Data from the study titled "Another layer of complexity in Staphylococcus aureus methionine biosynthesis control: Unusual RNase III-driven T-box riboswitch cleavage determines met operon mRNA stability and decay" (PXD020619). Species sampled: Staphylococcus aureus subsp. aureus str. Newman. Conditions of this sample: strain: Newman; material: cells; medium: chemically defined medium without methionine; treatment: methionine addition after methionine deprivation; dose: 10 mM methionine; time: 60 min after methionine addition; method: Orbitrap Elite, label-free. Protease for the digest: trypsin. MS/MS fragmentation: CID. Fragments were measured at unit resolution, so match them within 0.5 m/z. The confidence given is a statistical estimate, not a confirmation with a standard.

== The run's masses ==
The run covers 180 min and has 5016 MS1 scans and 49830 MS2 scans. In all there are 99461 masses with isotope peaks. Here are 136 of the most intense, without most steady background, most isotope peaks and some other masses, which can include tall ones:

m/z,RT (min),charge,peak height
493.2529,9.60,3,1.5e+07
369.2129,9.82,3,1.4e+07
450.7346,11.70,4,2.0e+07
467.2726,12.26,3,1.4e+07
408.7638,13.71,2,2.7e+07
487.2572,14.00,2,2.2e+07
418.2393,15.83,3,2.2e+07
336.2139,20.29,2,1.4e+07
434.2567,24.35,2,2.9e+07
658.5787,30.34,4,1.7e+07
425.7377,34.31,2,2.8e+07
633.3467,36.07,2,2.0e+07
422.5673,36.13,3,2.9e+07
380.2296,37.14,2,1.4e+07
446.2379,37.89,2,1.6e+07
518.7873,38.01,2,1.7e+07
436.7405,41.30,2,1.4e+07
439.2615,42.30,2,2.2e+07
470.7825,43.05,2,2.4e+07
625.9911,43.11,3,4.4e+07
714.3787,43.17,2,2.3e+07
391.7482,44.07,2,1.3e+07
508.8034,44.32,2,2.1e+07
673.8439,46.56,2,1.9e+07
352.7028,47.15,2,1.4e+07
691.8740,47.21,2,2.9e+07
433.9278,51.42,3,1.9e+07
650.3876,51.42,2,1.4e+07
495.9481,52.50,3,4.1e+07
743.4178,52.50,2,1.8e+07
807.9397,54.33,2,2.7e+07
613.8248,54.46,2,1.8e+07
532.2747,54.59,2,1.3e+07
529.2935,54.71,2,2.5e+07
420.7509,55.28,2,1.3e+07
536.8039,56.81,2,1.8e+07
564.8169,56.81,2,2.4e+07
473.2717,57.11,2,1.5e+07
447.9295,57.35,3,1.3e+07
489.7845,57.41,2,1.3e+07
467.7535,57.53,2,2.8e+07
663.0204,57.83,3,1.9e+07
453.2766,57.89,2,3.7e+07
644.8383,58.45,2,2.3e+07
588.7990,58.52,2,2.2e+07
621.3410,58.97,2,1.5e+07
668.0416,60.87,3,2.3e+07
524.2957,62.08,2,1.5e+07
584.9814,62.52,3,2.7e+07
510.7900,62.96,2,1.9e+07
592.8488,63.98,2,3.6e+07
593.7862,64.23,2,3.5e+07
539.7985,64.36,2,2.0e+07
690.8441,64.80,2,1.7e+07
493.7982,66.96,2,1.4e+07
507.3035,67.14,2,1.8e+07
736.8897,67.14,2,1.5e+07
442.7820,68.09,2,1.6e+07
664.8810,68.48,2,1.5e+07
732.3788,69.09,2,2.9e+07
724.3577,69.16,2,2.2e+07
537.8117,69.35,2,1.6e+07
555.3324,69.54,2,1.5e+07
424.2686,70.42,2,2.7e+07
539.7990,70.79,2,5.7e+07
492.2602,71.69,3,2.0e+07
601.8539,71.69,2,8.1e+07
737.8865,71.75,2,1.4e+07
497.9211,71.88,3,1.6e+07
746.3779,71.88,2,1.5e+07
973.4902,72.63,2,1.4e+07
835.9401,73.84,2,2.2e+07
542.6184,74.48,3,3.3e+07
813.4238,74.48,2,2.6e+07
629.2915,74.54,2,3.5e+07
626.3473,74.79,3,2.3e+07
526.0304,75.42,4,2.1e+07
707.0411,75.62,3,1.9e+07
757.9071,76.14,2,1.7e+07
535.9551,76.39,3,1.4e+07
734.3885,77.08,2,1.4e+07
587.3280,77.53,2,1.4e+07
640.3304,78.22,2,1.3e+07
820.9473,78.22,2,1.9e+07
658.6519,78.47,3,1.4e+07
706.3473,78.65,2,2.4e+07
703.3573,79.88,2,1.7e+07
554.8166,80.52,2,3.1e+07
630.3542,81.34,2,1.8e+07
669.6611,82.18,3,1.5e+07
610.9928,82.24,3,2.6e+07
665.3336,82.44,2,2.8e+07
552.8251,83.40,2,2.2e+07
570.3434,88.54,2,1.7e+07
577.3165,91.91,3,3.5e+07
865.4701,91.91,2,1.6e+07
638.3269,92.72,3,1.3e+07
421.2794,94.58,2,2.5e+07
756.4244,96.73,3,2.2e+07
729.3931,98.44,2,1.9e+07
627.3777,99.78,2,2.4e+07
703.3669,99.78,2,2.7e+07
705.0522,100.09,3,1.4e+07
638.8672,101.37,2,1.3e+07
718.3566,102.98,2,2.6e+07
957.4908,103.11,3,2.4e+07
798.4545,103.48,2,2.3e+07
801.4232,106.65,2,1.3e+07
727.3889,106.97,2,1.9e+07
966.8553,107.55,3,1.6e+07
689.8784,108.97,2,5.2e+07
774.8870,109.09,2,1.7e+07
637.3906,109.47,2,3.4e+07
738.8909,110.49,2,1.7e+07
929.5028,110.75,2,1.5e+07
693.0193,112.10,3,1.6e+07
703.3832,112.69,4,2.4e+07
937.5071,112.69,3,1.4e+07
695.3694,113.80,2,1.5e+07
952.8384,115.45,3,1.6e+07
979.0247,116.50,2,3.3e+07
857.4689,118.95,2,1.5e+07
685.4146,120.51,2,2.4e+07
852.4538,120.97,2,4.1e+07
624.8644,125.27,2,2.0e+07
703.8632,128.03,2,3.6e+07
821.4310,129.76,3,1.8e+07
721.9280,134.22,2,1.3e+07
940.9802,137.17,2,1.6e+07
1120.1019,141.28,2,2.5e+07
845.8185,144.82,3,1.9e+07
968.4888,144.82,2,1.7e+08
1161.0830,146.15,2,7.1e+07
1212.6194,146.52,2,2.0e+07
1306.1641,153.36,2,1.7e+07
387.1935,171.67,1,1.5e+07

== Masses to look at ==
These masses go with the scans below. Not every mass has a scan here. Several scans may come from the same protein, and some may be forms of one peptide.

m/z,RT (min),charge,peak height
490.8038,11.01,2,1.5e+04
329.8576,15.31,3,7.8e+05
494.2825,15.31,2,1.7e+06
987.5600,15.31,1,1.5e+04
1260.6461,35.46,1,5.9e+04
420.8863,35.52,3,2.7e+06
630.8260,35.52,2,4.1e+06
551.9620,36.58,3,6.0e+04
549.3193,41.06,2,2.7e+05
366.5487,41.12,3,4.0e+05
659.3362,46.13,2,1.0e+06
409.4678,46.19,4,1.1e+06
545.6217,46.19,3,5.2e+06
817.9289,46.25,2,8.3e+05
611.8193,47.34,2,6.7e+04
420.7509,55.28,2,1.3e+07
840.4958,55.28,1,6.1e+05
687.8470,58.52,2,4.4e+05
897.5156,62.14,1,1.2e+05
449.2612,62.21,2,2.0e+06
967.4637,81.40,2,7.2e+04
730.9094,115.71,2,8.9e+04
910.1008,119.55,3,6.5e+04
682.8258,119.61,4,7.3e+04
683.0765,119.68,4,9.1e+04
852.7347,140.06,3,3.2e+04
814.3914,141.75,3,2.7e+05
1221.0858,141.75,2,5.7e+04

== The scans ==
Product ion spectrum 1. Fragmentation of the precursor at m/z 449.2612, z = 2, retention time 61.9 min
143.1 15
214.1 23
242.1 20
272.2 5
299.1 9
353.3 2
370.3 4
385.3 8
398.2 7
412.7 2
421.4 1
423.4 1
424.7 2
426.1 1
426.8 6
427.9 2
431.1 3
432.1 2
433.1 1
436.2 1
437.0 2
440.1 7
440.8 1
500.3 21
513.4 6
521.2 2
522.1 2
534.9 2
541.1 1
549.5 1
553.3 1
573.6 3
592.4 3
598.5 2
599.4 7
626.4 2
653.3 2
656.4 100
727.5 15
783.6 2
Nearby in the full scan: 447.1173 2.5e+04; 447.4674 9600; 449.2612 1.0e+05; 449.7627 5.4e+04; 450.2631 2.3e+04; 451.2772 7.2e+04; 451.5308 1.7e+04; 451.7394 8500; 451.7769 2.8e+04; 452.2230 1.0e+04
Matched peaks: [(272.2, "y2"), (385.3, "y3"), (500.3, "y4"), (599.4, "y5"), (656.4, "y6"), (727.5, "y7"), (242.1, "b2"), (299.1, "b3"), (398.2, "b4"), (513.4, "b5"), (626.4, "b6"), (143.1, "a1"), (214.1, "a2"), (370.3, "a4"), (598.5, "a6")]
ID: [+57.0215]-IAGVDIPR
Reliability: 0.85
From: Small ribosomal subunit protein uS13 (rpsM, A6QJ68)

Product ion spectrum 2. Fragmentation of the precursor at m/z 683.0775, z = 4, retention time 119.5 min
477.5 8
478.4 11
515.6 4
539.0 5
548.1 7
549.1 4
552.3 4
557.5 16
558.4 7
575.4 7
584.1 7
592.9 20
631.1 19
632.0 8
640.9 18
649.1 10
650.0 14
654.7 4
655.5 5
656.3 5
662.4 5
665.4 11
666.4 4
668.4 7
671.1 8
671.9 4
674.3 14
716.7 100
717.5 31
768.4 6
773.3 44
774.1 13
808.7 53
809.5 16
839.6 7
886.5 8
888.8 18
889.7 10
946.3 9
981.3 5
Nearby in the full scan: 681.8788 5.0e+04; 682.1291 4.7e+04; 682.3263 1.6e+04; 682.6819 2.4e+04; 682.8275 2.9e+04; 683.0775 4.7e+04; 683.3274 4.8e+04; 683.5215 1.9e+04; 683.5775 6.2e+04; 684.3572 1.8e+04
Matched peaks: [(575.4, "y4"), (674.3, "y5"), (716.7, "y12++"), (808.7, "y14++"), (888.8, "y15++"), (768.4, "b6"), (557.5, "b9++"), (656.3, "y5-H2O"), (592.9, "b10++ or y15+++"), (773.3, "y6 or y13++")]
ID: DRDM[+15.9949]SFANC[+57.0215]ALPYVIGEVVEDRR selected as M+1
Reliability: 0.90
From: Coenzyme A disulfide reductase (cdr, A6QFI1)

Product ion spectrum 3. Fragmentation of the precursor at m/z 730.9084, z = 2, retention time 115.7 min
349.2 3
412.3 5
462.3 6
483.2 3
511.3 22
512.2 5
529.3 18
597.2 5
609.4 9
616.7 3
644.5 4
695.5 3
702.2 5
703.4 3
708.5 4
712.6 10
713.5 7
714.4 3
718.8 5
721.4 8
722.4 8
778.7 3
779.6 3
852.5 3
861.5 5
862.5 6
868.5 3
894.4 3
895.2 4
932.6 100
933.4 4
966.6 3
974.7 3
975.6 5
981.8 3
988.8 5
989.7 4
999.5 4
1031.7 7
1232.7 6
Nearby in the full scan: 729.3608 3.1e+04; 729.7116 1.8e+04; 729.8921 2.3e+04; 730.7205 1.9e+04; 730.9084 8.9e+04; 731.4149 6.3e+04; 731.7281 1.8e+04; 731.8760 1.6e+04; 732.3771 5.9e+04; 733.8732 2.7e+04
Matched peaks: [(349.2, "y3"), (462.3, "y4"), (609.4, "y5"), (932.6, "y8"), (1031.7, "y9"), (1232.7, "y11"), (529.3, "b5"), (852.5, "b8"), (999.5, "b9"), (412.3, "b4-H2O"), (511.3, "b5-H2O"), (721.4, "b7-H2O")]
ID: EVSNVPILFLSSR
Reliability: 0.99
From: Response regulator protein GraR (graR, A6QEW8)

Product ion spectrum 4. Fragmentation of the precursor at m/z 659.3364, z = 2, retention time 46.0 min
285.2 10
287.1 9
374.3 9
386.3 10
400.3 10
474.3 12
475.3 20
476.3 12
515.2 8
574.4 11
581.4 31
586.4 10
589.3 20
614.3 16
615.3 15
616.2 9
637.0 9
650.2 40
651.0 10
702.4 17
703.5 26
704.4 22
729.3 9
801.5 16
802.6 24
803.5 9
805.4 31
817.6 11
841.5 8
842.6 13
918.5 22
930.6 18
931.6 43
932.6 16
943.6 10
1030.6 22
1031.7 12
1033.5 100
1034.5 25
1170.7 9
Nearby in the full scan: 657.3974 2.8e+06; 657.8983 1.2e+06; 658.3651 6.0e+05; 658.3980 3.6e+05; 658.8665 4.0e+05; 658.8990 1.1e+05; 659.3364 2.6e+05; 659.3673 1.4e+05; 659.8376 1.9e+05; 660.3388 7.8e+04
Matched peaks: [(474.3, "y4"), (589.3, "y5"), (805.4, "y7"), (918.5, "y8"), (1033.5, "y9"), (581.4, "y10++"), (285.2, "b2"), (400.3, "b3"), (614.3, "b5"), (729.3, "b6"), (650.2, "parent-H2O++"), (1034.5, "y9 isotope")]
ID: [+57.0215]-VKDLTDDELGR
Reliability: 0.85
From: Small ribosomal subunit protein uS13 (rpsM, A6QJ68)

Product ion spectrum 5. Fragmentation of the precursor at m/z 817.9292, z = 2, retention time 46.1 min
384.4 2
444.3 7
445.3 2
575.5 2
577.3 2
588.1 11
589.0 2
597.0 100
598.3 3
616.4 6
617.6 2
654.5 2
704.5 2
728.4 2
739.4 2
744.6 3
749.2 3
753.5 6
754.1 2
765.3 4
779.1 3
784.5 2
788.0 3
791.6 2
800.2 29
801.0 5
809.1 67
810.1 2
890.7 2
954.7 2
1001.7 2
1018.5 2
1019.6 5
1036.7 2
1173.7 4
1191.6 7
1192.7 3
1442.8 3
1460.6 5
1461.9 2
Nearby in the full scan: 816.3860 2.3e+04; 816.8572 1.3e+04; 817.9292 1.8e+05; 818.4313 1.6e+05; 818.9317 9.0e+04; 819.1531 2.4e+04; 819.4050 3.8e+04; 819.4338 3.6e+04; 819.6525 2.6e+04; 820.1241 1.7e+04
Matched peaks: [(444.3, "y3"), (616.4, "y5"), (597.0, "y10++"), (753.5, "y13++"), (1019.6, "b9"), (1191.6, "b11"), (1460.6, "b13"), (598.3, "y5-H2O"), (728.4, "y6-NH3"), (588.1, "y10-H2O++"), (744.6, "y13-H2O++"), (1173.7, "b11-H2O"), (1442.8, "b13-H2O"), (809.1, "parent-H2O++"), (445.3, "y3 isotope")]
ID: EVVDGYKVEGDLRR
Reliability: 0.99
From: Small ribosomal subunit protein uS13 (rpsM, A6QJ68)

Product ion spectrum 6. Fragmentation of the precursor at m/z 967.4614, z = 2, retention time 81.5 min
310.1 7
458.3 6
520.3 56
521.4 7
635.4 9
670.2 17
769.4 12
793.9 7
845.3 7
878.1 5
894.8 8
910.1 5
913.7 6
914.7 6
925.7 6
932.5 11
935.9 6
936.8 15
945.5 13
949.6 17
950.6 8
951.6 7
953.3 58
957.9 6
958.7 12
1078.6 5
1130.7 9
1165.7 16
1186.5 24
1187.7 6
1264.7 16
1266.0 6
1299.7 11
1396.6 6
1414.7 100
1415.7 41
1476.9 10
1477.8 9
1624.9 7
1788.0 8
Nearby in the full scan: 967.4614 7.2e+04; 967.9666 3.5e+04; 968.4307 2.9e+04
Matched peaks: [(310.1, "y2"), (520.3, "y4"), (635.4, "y5"), (1078.6, "y9"), (1165.7, "y10"), (1264.7, "y11"), (1476.9, "y13"), (458.3, "b4"), (670.2, "b6"), (769.4, "b7"), (1186.5, "b11"), (1299.7, "b12"), (1414.7, "b13"), (1624.9, "b15"), (1788.0, "b16"), (932.5, "y8-H2O"), (793.9, "y14-H2O++"), (1396.6, "b13-H2O"), (958.7, "parent-H2O++"), (521.4, "y4 isotope"), (1415.7, "b13 isotope"), (1477.8, "y13 isotope")]
ID: M[+15.9949]T[-18.0106]VQPDVSQSDIDPLYK
Reliability: 0.50
Next best: M[+15.9949]TVQPD[-18.0106]VSQSDIDPLYK (prob. 0.30)
Too few site-determining ions to place the modification firmly.
From: Uncharacterized protein (NWMN_2063, A0A0H3KE83), if the peptide is right

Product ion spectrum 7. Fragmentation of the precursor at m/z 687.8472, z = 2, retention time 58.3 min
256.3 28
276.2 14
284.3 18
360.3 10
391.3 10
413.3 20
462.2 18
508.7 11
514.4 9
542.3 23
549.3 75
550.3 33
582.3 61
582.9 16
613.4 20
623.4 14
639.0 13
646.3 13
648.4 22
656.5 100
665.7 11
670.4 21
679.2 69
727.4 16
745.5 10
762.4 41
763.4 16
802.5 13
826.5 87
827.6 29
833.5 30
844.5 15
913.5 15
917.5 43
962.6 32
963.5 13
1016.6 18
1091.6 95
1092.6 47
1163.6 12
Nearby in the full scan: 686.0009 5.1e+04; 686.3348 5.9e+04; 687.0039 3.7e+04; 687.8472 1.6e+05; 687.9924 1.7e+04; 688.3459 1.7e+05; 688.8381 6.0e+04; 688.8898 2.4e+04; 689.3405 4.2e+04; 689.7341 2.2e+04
Matched peaks: [(276.2, "y2"), (391.3, "y3"), (462.2, "y4"), (549.3, "y5"), (648.4, "y6"), (762.4, "y7"), (833.5, "y8"), (962.6, "y9"), (1091.6, "y10"), (284.3, "b2"), (413.3, "b3"), (542.3, "b4"), (613.4, "b5"), (727.4, "b6"), (826.5, "b7"), (913.5, "b8"), (745.5, "y7-NH3"), (256.3, "a2"), (514.4, "a4"), (679.2, "parent-H2O++"), (550.3, "y5 isotope"), (763.4, "y7 isotope"), (827.6, "b7 isotope"), (963.5, "y9 isotope"), (1092.6, "y10 isotope")]
ID: [+57.0215]-ILEEANVSADTR
Reliability: 0.70
From: Small ribosomal subunit protein uS13 (rpsM, A6QJ68), if the peptide is right

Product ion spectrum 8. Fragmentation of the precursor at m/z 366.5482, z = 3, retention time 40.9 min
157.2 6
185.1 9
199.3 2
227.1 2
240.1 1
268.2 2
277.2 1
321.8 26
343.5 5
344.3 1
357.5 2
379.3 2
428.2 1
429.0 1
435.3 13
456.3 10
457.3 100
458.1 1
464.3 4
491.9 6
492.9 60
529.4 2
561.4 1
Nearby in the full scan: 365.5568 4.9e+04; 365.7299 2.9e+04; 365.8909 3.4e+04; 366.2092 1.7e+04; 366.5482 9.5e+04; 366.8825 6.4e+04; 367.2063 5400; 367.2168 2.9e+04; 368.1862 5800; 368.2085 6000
Matched peaks: [(321.8, "y5++"), (379.3, "y6++"), (457.3, "y8++"), (492.9, "y9++"), (185.1, "b2"), (456.3, "b5"), (157.2, "a2")]
ID: IAGVDIPREK
Reliability: 0.99
From: Small ribosomal subunit protein uS13 (rpsM, A6QJ68)

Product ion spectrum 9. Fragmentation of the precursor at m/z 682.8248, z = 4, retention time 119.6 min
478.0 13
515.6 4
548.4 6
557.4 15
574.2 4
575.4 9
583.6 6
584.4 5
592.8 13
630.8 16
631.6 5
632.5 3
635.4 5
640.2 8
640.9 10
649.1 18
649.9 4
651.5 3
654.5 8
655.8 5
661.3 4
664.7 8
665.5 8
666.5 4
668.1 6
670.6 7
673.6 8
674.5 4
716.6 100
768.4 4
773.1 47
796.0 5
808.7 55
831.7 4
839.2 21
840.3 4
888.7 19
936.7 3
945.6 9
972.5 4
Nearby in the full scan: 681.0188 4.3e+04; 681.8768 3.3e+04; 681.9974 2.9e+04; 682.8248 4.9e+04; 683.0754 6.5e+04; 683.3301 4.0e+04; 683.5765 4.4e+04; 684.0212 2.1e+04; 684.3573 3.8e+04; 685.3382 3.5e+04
Matched peaks: [(575.4, "y4"), (716.6, "y12++"), (478.0, "y12+++"), (808.7, "y14++"), (888.7, "y15++"), (945.6, "y16++"), (630.8, "y16+++"), (654.5, "y17+++"), (839.2, "b7"), (557.4, "b9++"), (649.1, "b11++"), (640.2, "b11-H2O++"), (592.8, "b10++ or y15+++"), (773.1, "y6 or y13++"), (840.3, "b7 isotope")]
ID: DRDM[+15.9949]SFANC[+57.0215]ALPYVIGEVVEDRR
Reliability: 0.90
From: Coenzyme A disulfide reductase (cdr, A6QFI1)

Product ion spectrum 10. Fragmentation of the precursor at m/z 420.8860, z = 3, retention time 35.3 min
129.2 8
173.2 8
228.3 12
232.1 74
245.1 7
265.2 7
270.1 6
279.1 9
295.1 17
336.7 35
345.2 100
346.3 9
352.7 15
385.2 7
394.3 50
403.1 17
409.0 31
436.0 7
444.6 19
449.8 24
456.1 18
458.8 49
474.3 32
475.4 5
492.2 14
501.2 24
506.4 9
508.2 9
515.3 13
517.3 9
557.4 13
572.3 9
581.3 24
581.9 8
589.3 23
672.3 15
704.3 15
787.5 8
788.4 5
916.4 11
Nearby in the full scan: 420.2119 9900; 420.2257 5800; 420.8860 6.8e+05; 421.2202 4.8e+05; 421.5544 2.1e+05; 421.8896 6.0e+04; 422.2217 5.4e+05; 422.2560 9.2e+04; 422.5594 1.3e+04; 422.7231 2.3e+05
Relative to scan 4, this peptide measures about 57.02 Da lighter. The peaks in common include scan 4's y4, y5 and y10++. Moved by the same mass: that scan's b2 to 228.3, b5 to 557.4, b6 to 672.3.
Matched peaks: [(232.1, "y2"), (345.2, "y3"), (173.2, "y3++"), (474.3, "y4"), (589.3, "y5"), (295.1, "y5++"), (704.3, "y6"), (352.7, "y6++"), (403.1, "y7++"), (517.3, "y9++"), (581.3, "y10++"), (228.3, "b2"), (557.4, "b5"), (279.1, "b5++"), (672.3, "b6"), (336.7, "b6++"), (787.5, "b7"), (394.3, "b7++"), (916.4, "b8"), (458.8, "b8++"), (515.3, "b9++"), (508.2, "y9-H2O++"), (270.1, "b5-H2O++"), (385.2, "b7-H2O++"), (449.8, "b8-H2O++"), (506.4, "b9-H2O++"), (572.3, "y10-H2O++ or y5-NH3"), (475.4, "y4 isotope"), (788.4, "b7 isotope")]
ID: VKDLTDDELGR
Reliability: 0.99
From: Small ribosomal subunit protein uS13 (rpsM, A6QJ68)

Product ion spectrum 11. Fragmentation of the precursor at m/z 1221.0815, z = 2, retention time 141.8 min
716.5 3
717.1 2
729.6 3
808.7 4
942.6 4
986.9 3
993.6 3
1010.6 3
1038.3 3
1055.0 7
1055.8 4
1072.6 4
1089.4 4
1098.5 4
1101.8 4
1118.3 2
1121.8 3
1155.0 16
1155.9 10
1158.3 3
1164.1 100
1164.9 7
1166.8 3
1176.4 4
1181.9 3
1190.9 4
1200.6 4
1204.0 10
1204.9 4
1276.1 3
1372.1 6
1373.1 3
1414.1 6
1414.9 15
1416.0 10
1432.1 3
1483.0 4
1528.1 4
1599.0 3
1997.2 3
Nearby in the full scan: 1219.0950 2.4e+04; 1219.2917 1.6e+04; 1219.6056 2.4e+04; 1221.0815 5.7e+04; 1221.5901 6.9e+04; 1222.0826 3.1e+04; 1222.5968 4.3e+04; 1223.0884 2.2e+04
Matched peaks: [(1072.6, "y9"), (1432.1, "y12"), (1098.5, "y19++"), (1164.1, "y20++"), (1010.6, "b9"), (1483.0, "b13"), (942.6, "y8-NH3"), (1414.1, "y12-H2O"), (1414.9, "y12-NH3"), (1528.1, "y13-NH3"), (1599.0, "y14-NH3"), (993.6, "b9-NH3"), (1155.0, "y20-H2O++ or y10-NH3"), (1416.0, "y12-NH3 isotope")]
ID: DMSFANC[+57.0215]ALPYVIGEVVEDRR
Reliability: 0.90
From: Coenzyme A disulfide reductase (cdr, A6QFI1)

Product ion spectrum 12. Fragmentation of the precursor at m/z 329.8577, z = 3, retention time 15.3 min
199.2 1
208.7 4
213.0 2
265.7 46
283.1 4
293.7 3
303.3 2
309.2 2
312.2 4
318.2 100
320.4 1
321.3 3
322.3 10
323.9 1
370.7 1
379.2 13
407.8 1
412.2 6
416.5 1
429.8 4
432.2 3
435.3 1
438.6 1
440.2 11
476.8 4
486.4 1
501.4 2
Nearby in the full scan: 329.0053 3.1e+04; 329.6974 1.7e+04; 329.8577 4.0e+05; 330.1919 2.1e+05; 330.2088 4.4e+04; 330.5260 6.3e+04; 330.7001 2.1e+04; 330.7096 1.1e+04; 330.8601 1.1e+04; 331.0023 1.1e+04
Matched peaks: [(208.7, "y3++"), (265.7, "y4++"), (322.3, "y5++"), (379.2, "y6++"), (429.8, "y7++"), (213.0, "b2-H2O"), (440.2, "b4-H2O")]
ID: ETNLNIKR
Reliability: 0.99
From: Small ribosomal subunit protein uS13 (rpsM, A6QJ68)

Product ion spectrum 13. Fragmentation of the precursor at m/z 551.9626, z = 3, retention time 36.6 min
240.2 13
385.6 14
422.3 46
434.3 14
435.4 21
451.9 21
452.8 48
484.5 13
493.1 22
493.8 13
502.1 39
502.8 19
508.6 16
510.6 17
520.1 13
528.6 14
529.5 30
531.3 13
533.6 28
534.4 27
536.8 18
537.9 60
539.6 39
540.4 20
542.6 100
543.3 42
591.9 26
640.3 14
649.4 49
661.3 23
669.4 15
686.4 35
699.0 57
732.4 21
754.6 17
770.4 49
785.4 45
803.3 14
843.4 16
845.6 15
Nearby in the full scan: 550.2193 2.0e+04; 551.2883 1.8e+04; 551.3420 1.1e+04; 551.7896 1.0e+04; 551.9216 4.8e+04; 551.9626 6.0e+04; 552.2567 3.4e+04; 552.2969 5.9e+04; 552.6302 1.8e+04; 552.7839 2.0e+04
Matched peaks: [(669.4, "y5"), (770.4, "y6"), (435.4, "y7++"), (686.4, "b6"), (785.4, "b7"), (661.3, "b12++"), (754.6, "b13++"), (385.6, "y10+++ or y6++"), (484.5, "b9-H2O++ or y8++")]
ID: RIETGEVVTAQHWK
Reliability: 0.99
From: Aminoglycoside phosphotransferase domain-containing protein (NWMN_1642, A0A0H3KDD1)

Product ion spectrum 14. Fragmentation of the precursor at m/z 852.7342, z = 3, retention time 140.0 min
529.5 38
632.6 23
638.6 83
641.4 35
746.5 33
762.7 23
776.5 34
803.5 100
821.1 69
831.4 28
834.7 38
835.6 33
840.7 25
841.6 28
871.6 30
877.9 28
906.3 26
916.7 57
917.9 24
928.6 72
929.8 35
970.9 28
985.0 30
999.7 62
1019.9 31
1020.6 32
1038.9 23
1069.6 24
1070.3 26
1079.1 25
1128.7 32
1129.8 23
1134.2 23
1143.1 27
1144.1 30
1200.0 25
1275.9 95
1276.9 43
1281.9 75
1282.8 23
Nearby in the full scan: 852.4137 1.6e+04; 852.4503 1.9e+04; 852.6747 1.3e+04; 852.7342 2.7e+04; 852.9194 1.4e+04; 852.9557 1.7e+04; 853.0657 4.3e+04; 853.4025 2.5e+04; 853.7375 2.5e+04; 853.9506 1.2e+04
Matched peaks: [(746.5, "y6"), (803.5, "y7"), (916.7, "y8"), (1275.9, "y11"), (638.6, "y11++"), (1143.1, "y20++"), (641.4, "b11++"), (821.1, "b14++"), (877.9, "b15++"), (906.3, "b16++"), (632.6, "b11-H2O++"), (762.7, "b13-H2O++"), (1019.9, "y18++ or b18++"), (1069.6, "b19++ or a9"), (1134.2, "b20++ or y20-H2O++"), (917.9, "y8 isotope"), (1276.9, "y11 isotope")]
ID: DRDMSFANC[+57.0215]ALPYVIGEVVEDR
Reliability: 0.90
From: Coenzyme A disulfide reductase (cdr, A6QFI1)

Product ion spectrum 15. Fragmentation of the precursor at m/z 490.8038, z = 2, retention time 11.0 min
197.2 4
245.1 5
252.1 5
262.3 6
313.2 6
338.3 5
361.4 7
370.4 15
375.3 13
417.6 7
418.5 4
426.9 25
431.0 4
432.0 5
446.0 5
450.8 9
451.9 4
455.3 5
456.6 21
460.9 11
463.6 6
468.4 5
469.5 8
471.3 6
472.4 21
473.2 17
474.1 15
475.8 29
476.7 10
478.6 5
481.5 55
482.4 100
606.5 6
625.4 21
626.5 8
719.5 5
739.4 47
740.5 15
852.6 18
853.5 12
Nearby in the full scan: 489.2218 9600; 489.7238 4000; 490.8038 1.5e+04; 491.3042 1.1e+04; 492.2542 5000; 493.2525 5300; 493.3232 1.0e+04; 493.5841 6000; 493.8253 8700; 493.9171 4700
Matched peaks: [(262.3, "y2"), (375.3, "y3"), (625.4, "y5"), (313.2, "y5++"), (739.4, "y6"), (370.4, "y6++"), (852.6, "y7"), (426.9, "y7++"), (606.5, "b5"), (719.5, "b6"), (471.3, "y4-NH3"), (338.3, "b3-H2O"), (481.5, "parent-H2O++"), (626.5, "y5 isotope"), (740.5, "y6 isotope"), (853.5, "y7 isotope")]
ID: KINHLISR
Reliability: 0.99
From: Cytochrome D ubiquinol oxidase, subunit II (cydB, A0A0H3KFP0)

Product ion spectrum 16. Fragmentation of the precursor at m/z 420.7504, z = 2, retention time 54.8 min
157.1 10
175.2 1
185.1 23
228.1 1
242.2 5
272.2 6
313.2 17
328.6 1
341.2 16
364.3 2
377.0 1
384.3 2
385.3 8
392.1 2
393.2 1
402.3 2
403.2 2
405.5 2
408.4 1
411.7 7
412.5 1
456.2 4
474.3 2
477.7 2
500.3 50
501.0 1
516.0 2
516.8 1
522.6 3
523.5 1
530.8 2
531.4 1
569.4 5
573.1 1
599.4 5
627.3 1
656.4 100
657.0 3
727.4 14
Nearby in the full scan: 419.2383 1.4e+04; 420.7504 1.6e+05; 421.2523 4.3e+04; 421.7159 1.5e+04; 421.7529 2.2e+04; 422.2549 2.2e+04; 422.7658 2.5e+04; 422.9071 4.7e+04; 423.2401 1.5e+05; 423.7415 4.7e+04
Against scan 1, this peptide measures about 57.02 Da lighter. Recurring here: that scan's y2, y3, y4, y5, y6 and y7. Moved by the same mass: scan 1's b2 to 185.1, b3 to 242.2, b4 to 341.2, b5 to 456.2, b6 to 569.4.
Matched peaks: [(272.2, "y2"), (385.3, "y3"), (500.3, "y4"), (599.4, "y5"), (656.4, "y6"), (727.4, "y7"), (185.1, "b2"), (242.2, "b3"), (341.2, "b4"), (456.2, "b5"), (569.4, "b6"), (313.2, "a4"), (157.1, "a2 or y1-H2O"), (411.7, "parent-H2O++")]
ID: IAGVDIPR
Reliability: 0.99
From: Small ribosomal subunit protein uS13 (rpsM, A6QJ68)

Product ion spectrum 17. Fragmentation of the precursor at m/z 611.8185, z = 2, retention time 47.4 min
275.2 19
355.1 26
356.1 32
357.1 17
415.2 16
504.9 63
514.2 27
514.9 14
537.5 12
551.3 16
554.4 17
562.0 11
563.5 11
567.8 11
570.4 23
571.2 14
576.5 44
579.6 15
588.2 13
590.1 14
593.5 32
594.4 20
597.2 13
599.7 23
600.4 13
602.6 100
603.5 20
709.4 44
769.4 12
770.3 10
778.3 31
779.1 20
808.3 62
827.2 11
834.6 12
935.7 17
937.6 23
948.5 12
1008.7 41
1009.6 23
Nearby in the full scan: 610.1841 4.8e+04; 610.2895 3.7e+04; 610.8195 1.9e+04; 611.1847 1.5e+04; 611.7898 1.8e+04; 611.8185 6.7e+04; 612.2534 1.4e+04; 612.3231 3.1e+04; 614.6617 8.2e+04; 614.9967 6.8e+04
Matched peaks: [(275.2, "y2"), (537.5, "y4"), (709.4, "y6"), (808.3, "y7"), (937.6, "y8"), (1008.7, "y9"), (504.9, "y9++"), (554.4, "y10++"), (415.2, "b4"), (514.2, "b5"), (948.5, "b9"), (597.2, "b6-H2O"), (602.6, "parent-H2O++"), (1009.6, "y9 isotope")]
ID: DVAEVTAFDKK
Reliability: 0.99
From: Uncharacterized protein (NWMN_2063, A0A0H3KE83)

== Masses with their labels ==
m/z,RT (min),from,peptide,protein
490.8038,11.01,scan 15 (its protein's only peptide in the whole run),KINHLISR,cydB (rests on one peptide)
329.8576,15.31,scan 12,ETNLNIKR,rpsM
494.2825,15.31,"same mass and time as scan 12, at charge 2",ETNLNIKR,rpsM
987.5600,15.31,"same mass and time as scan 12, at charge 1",ETNLNIKR,rpsM
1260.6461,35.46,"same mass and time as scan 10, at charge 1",VKDLTDDELGR,rpsM
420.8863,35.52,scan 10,VKDLTDDELGR,rpsM
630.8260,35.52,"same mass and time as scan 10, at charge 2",VKDLTDDELGR,rpsM
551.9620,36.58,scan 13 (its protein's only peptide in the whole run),RIETGEVVTAQHWK,Aminoglycoside phosphotransferase domain-containing protein (A0A0H3KDD1) (rests on one peptide)
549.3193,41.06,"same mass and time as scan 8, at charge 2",IAGVDIPREK,rpsM
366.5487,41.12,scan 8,IAGVDIPREK,rpsM
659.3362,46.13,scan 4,[+57.0215]-VKDLTDDELGR,rpsM
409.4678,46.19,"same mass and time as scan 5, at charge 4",EVVDGYKVEGDLRR,rpsM
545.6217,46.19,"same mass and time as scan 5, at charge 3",EVVDGYKVEGDLRR,rpsM
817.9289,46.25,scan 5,EVVDGYKVEGDLRR,rpsM
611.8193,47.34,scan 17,DVAEVTAFDKK,Uncharacterized protein (A0A0H3KE83)
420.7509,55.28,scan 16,IAGVDIPR,rpsM
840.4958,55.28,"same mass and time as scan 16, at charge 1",IAGVDIPR,rpsM
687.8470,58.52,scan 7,[+57.0215]-ILEEANVSADTR (uncertain),"rpsM, if the peptide is right"
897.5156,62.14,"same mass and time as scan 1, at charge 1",[+57.0215]-IAGVDIPR,rpsM
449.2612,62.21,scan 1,[+57.0215]-IAGVDIPR,rpsM
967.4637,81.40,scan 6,M[+15.9949]T[-18.0106]VQPDVSQSDIDPLYK (only a guess),"Uncharacterized protein (A0A0H3KE83), if the peptide is right"
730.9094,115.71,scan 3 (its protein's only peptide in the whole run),EVSNVPILFLSSR,graR (rests on one peptide)
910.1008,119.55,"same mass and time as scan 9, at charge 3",DRDM[+15.9949]SFANC[+57.0215]ALPYVIGEVVEDRR,cdr
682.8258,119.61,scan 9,DRDM[+15.9949]SFANC[+57.0215]ALPYVIGEVVEDRR,cdr
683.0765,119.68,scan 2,DRDM[+15.9949]SFANC[+57.0215]ALPYVIGEVVEDRR selected as M+1,cdr
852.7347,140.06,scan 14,DRDMSFANC[+57.0215]ALPYVIGEVVEDR,cdr
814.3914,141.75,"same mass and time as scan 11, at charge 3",DMSFANC[+57.0215]ALPYVIGEVVEDRR,cdr
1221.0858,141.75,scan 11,DMSFANC[+57.0215]ALPYVIGEVVEDRR,cdr

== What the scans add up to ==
- Scans 1, 4, 5, 8, 10, 12 and 16: 5 peptides of Small ribosomal subunit protein uS13 (rpsM, A6QJ68). These scans cover residues 4-13, 45-55 and 58-79 of its 121 residues. Scan 7 may belong here too.
- Scans 2, 9, 11 and 14: 3 peptides of Coenzyme A disulfide reductase (cdr, A6QFI1). These scans cover residues 35-57 of its 438 residues.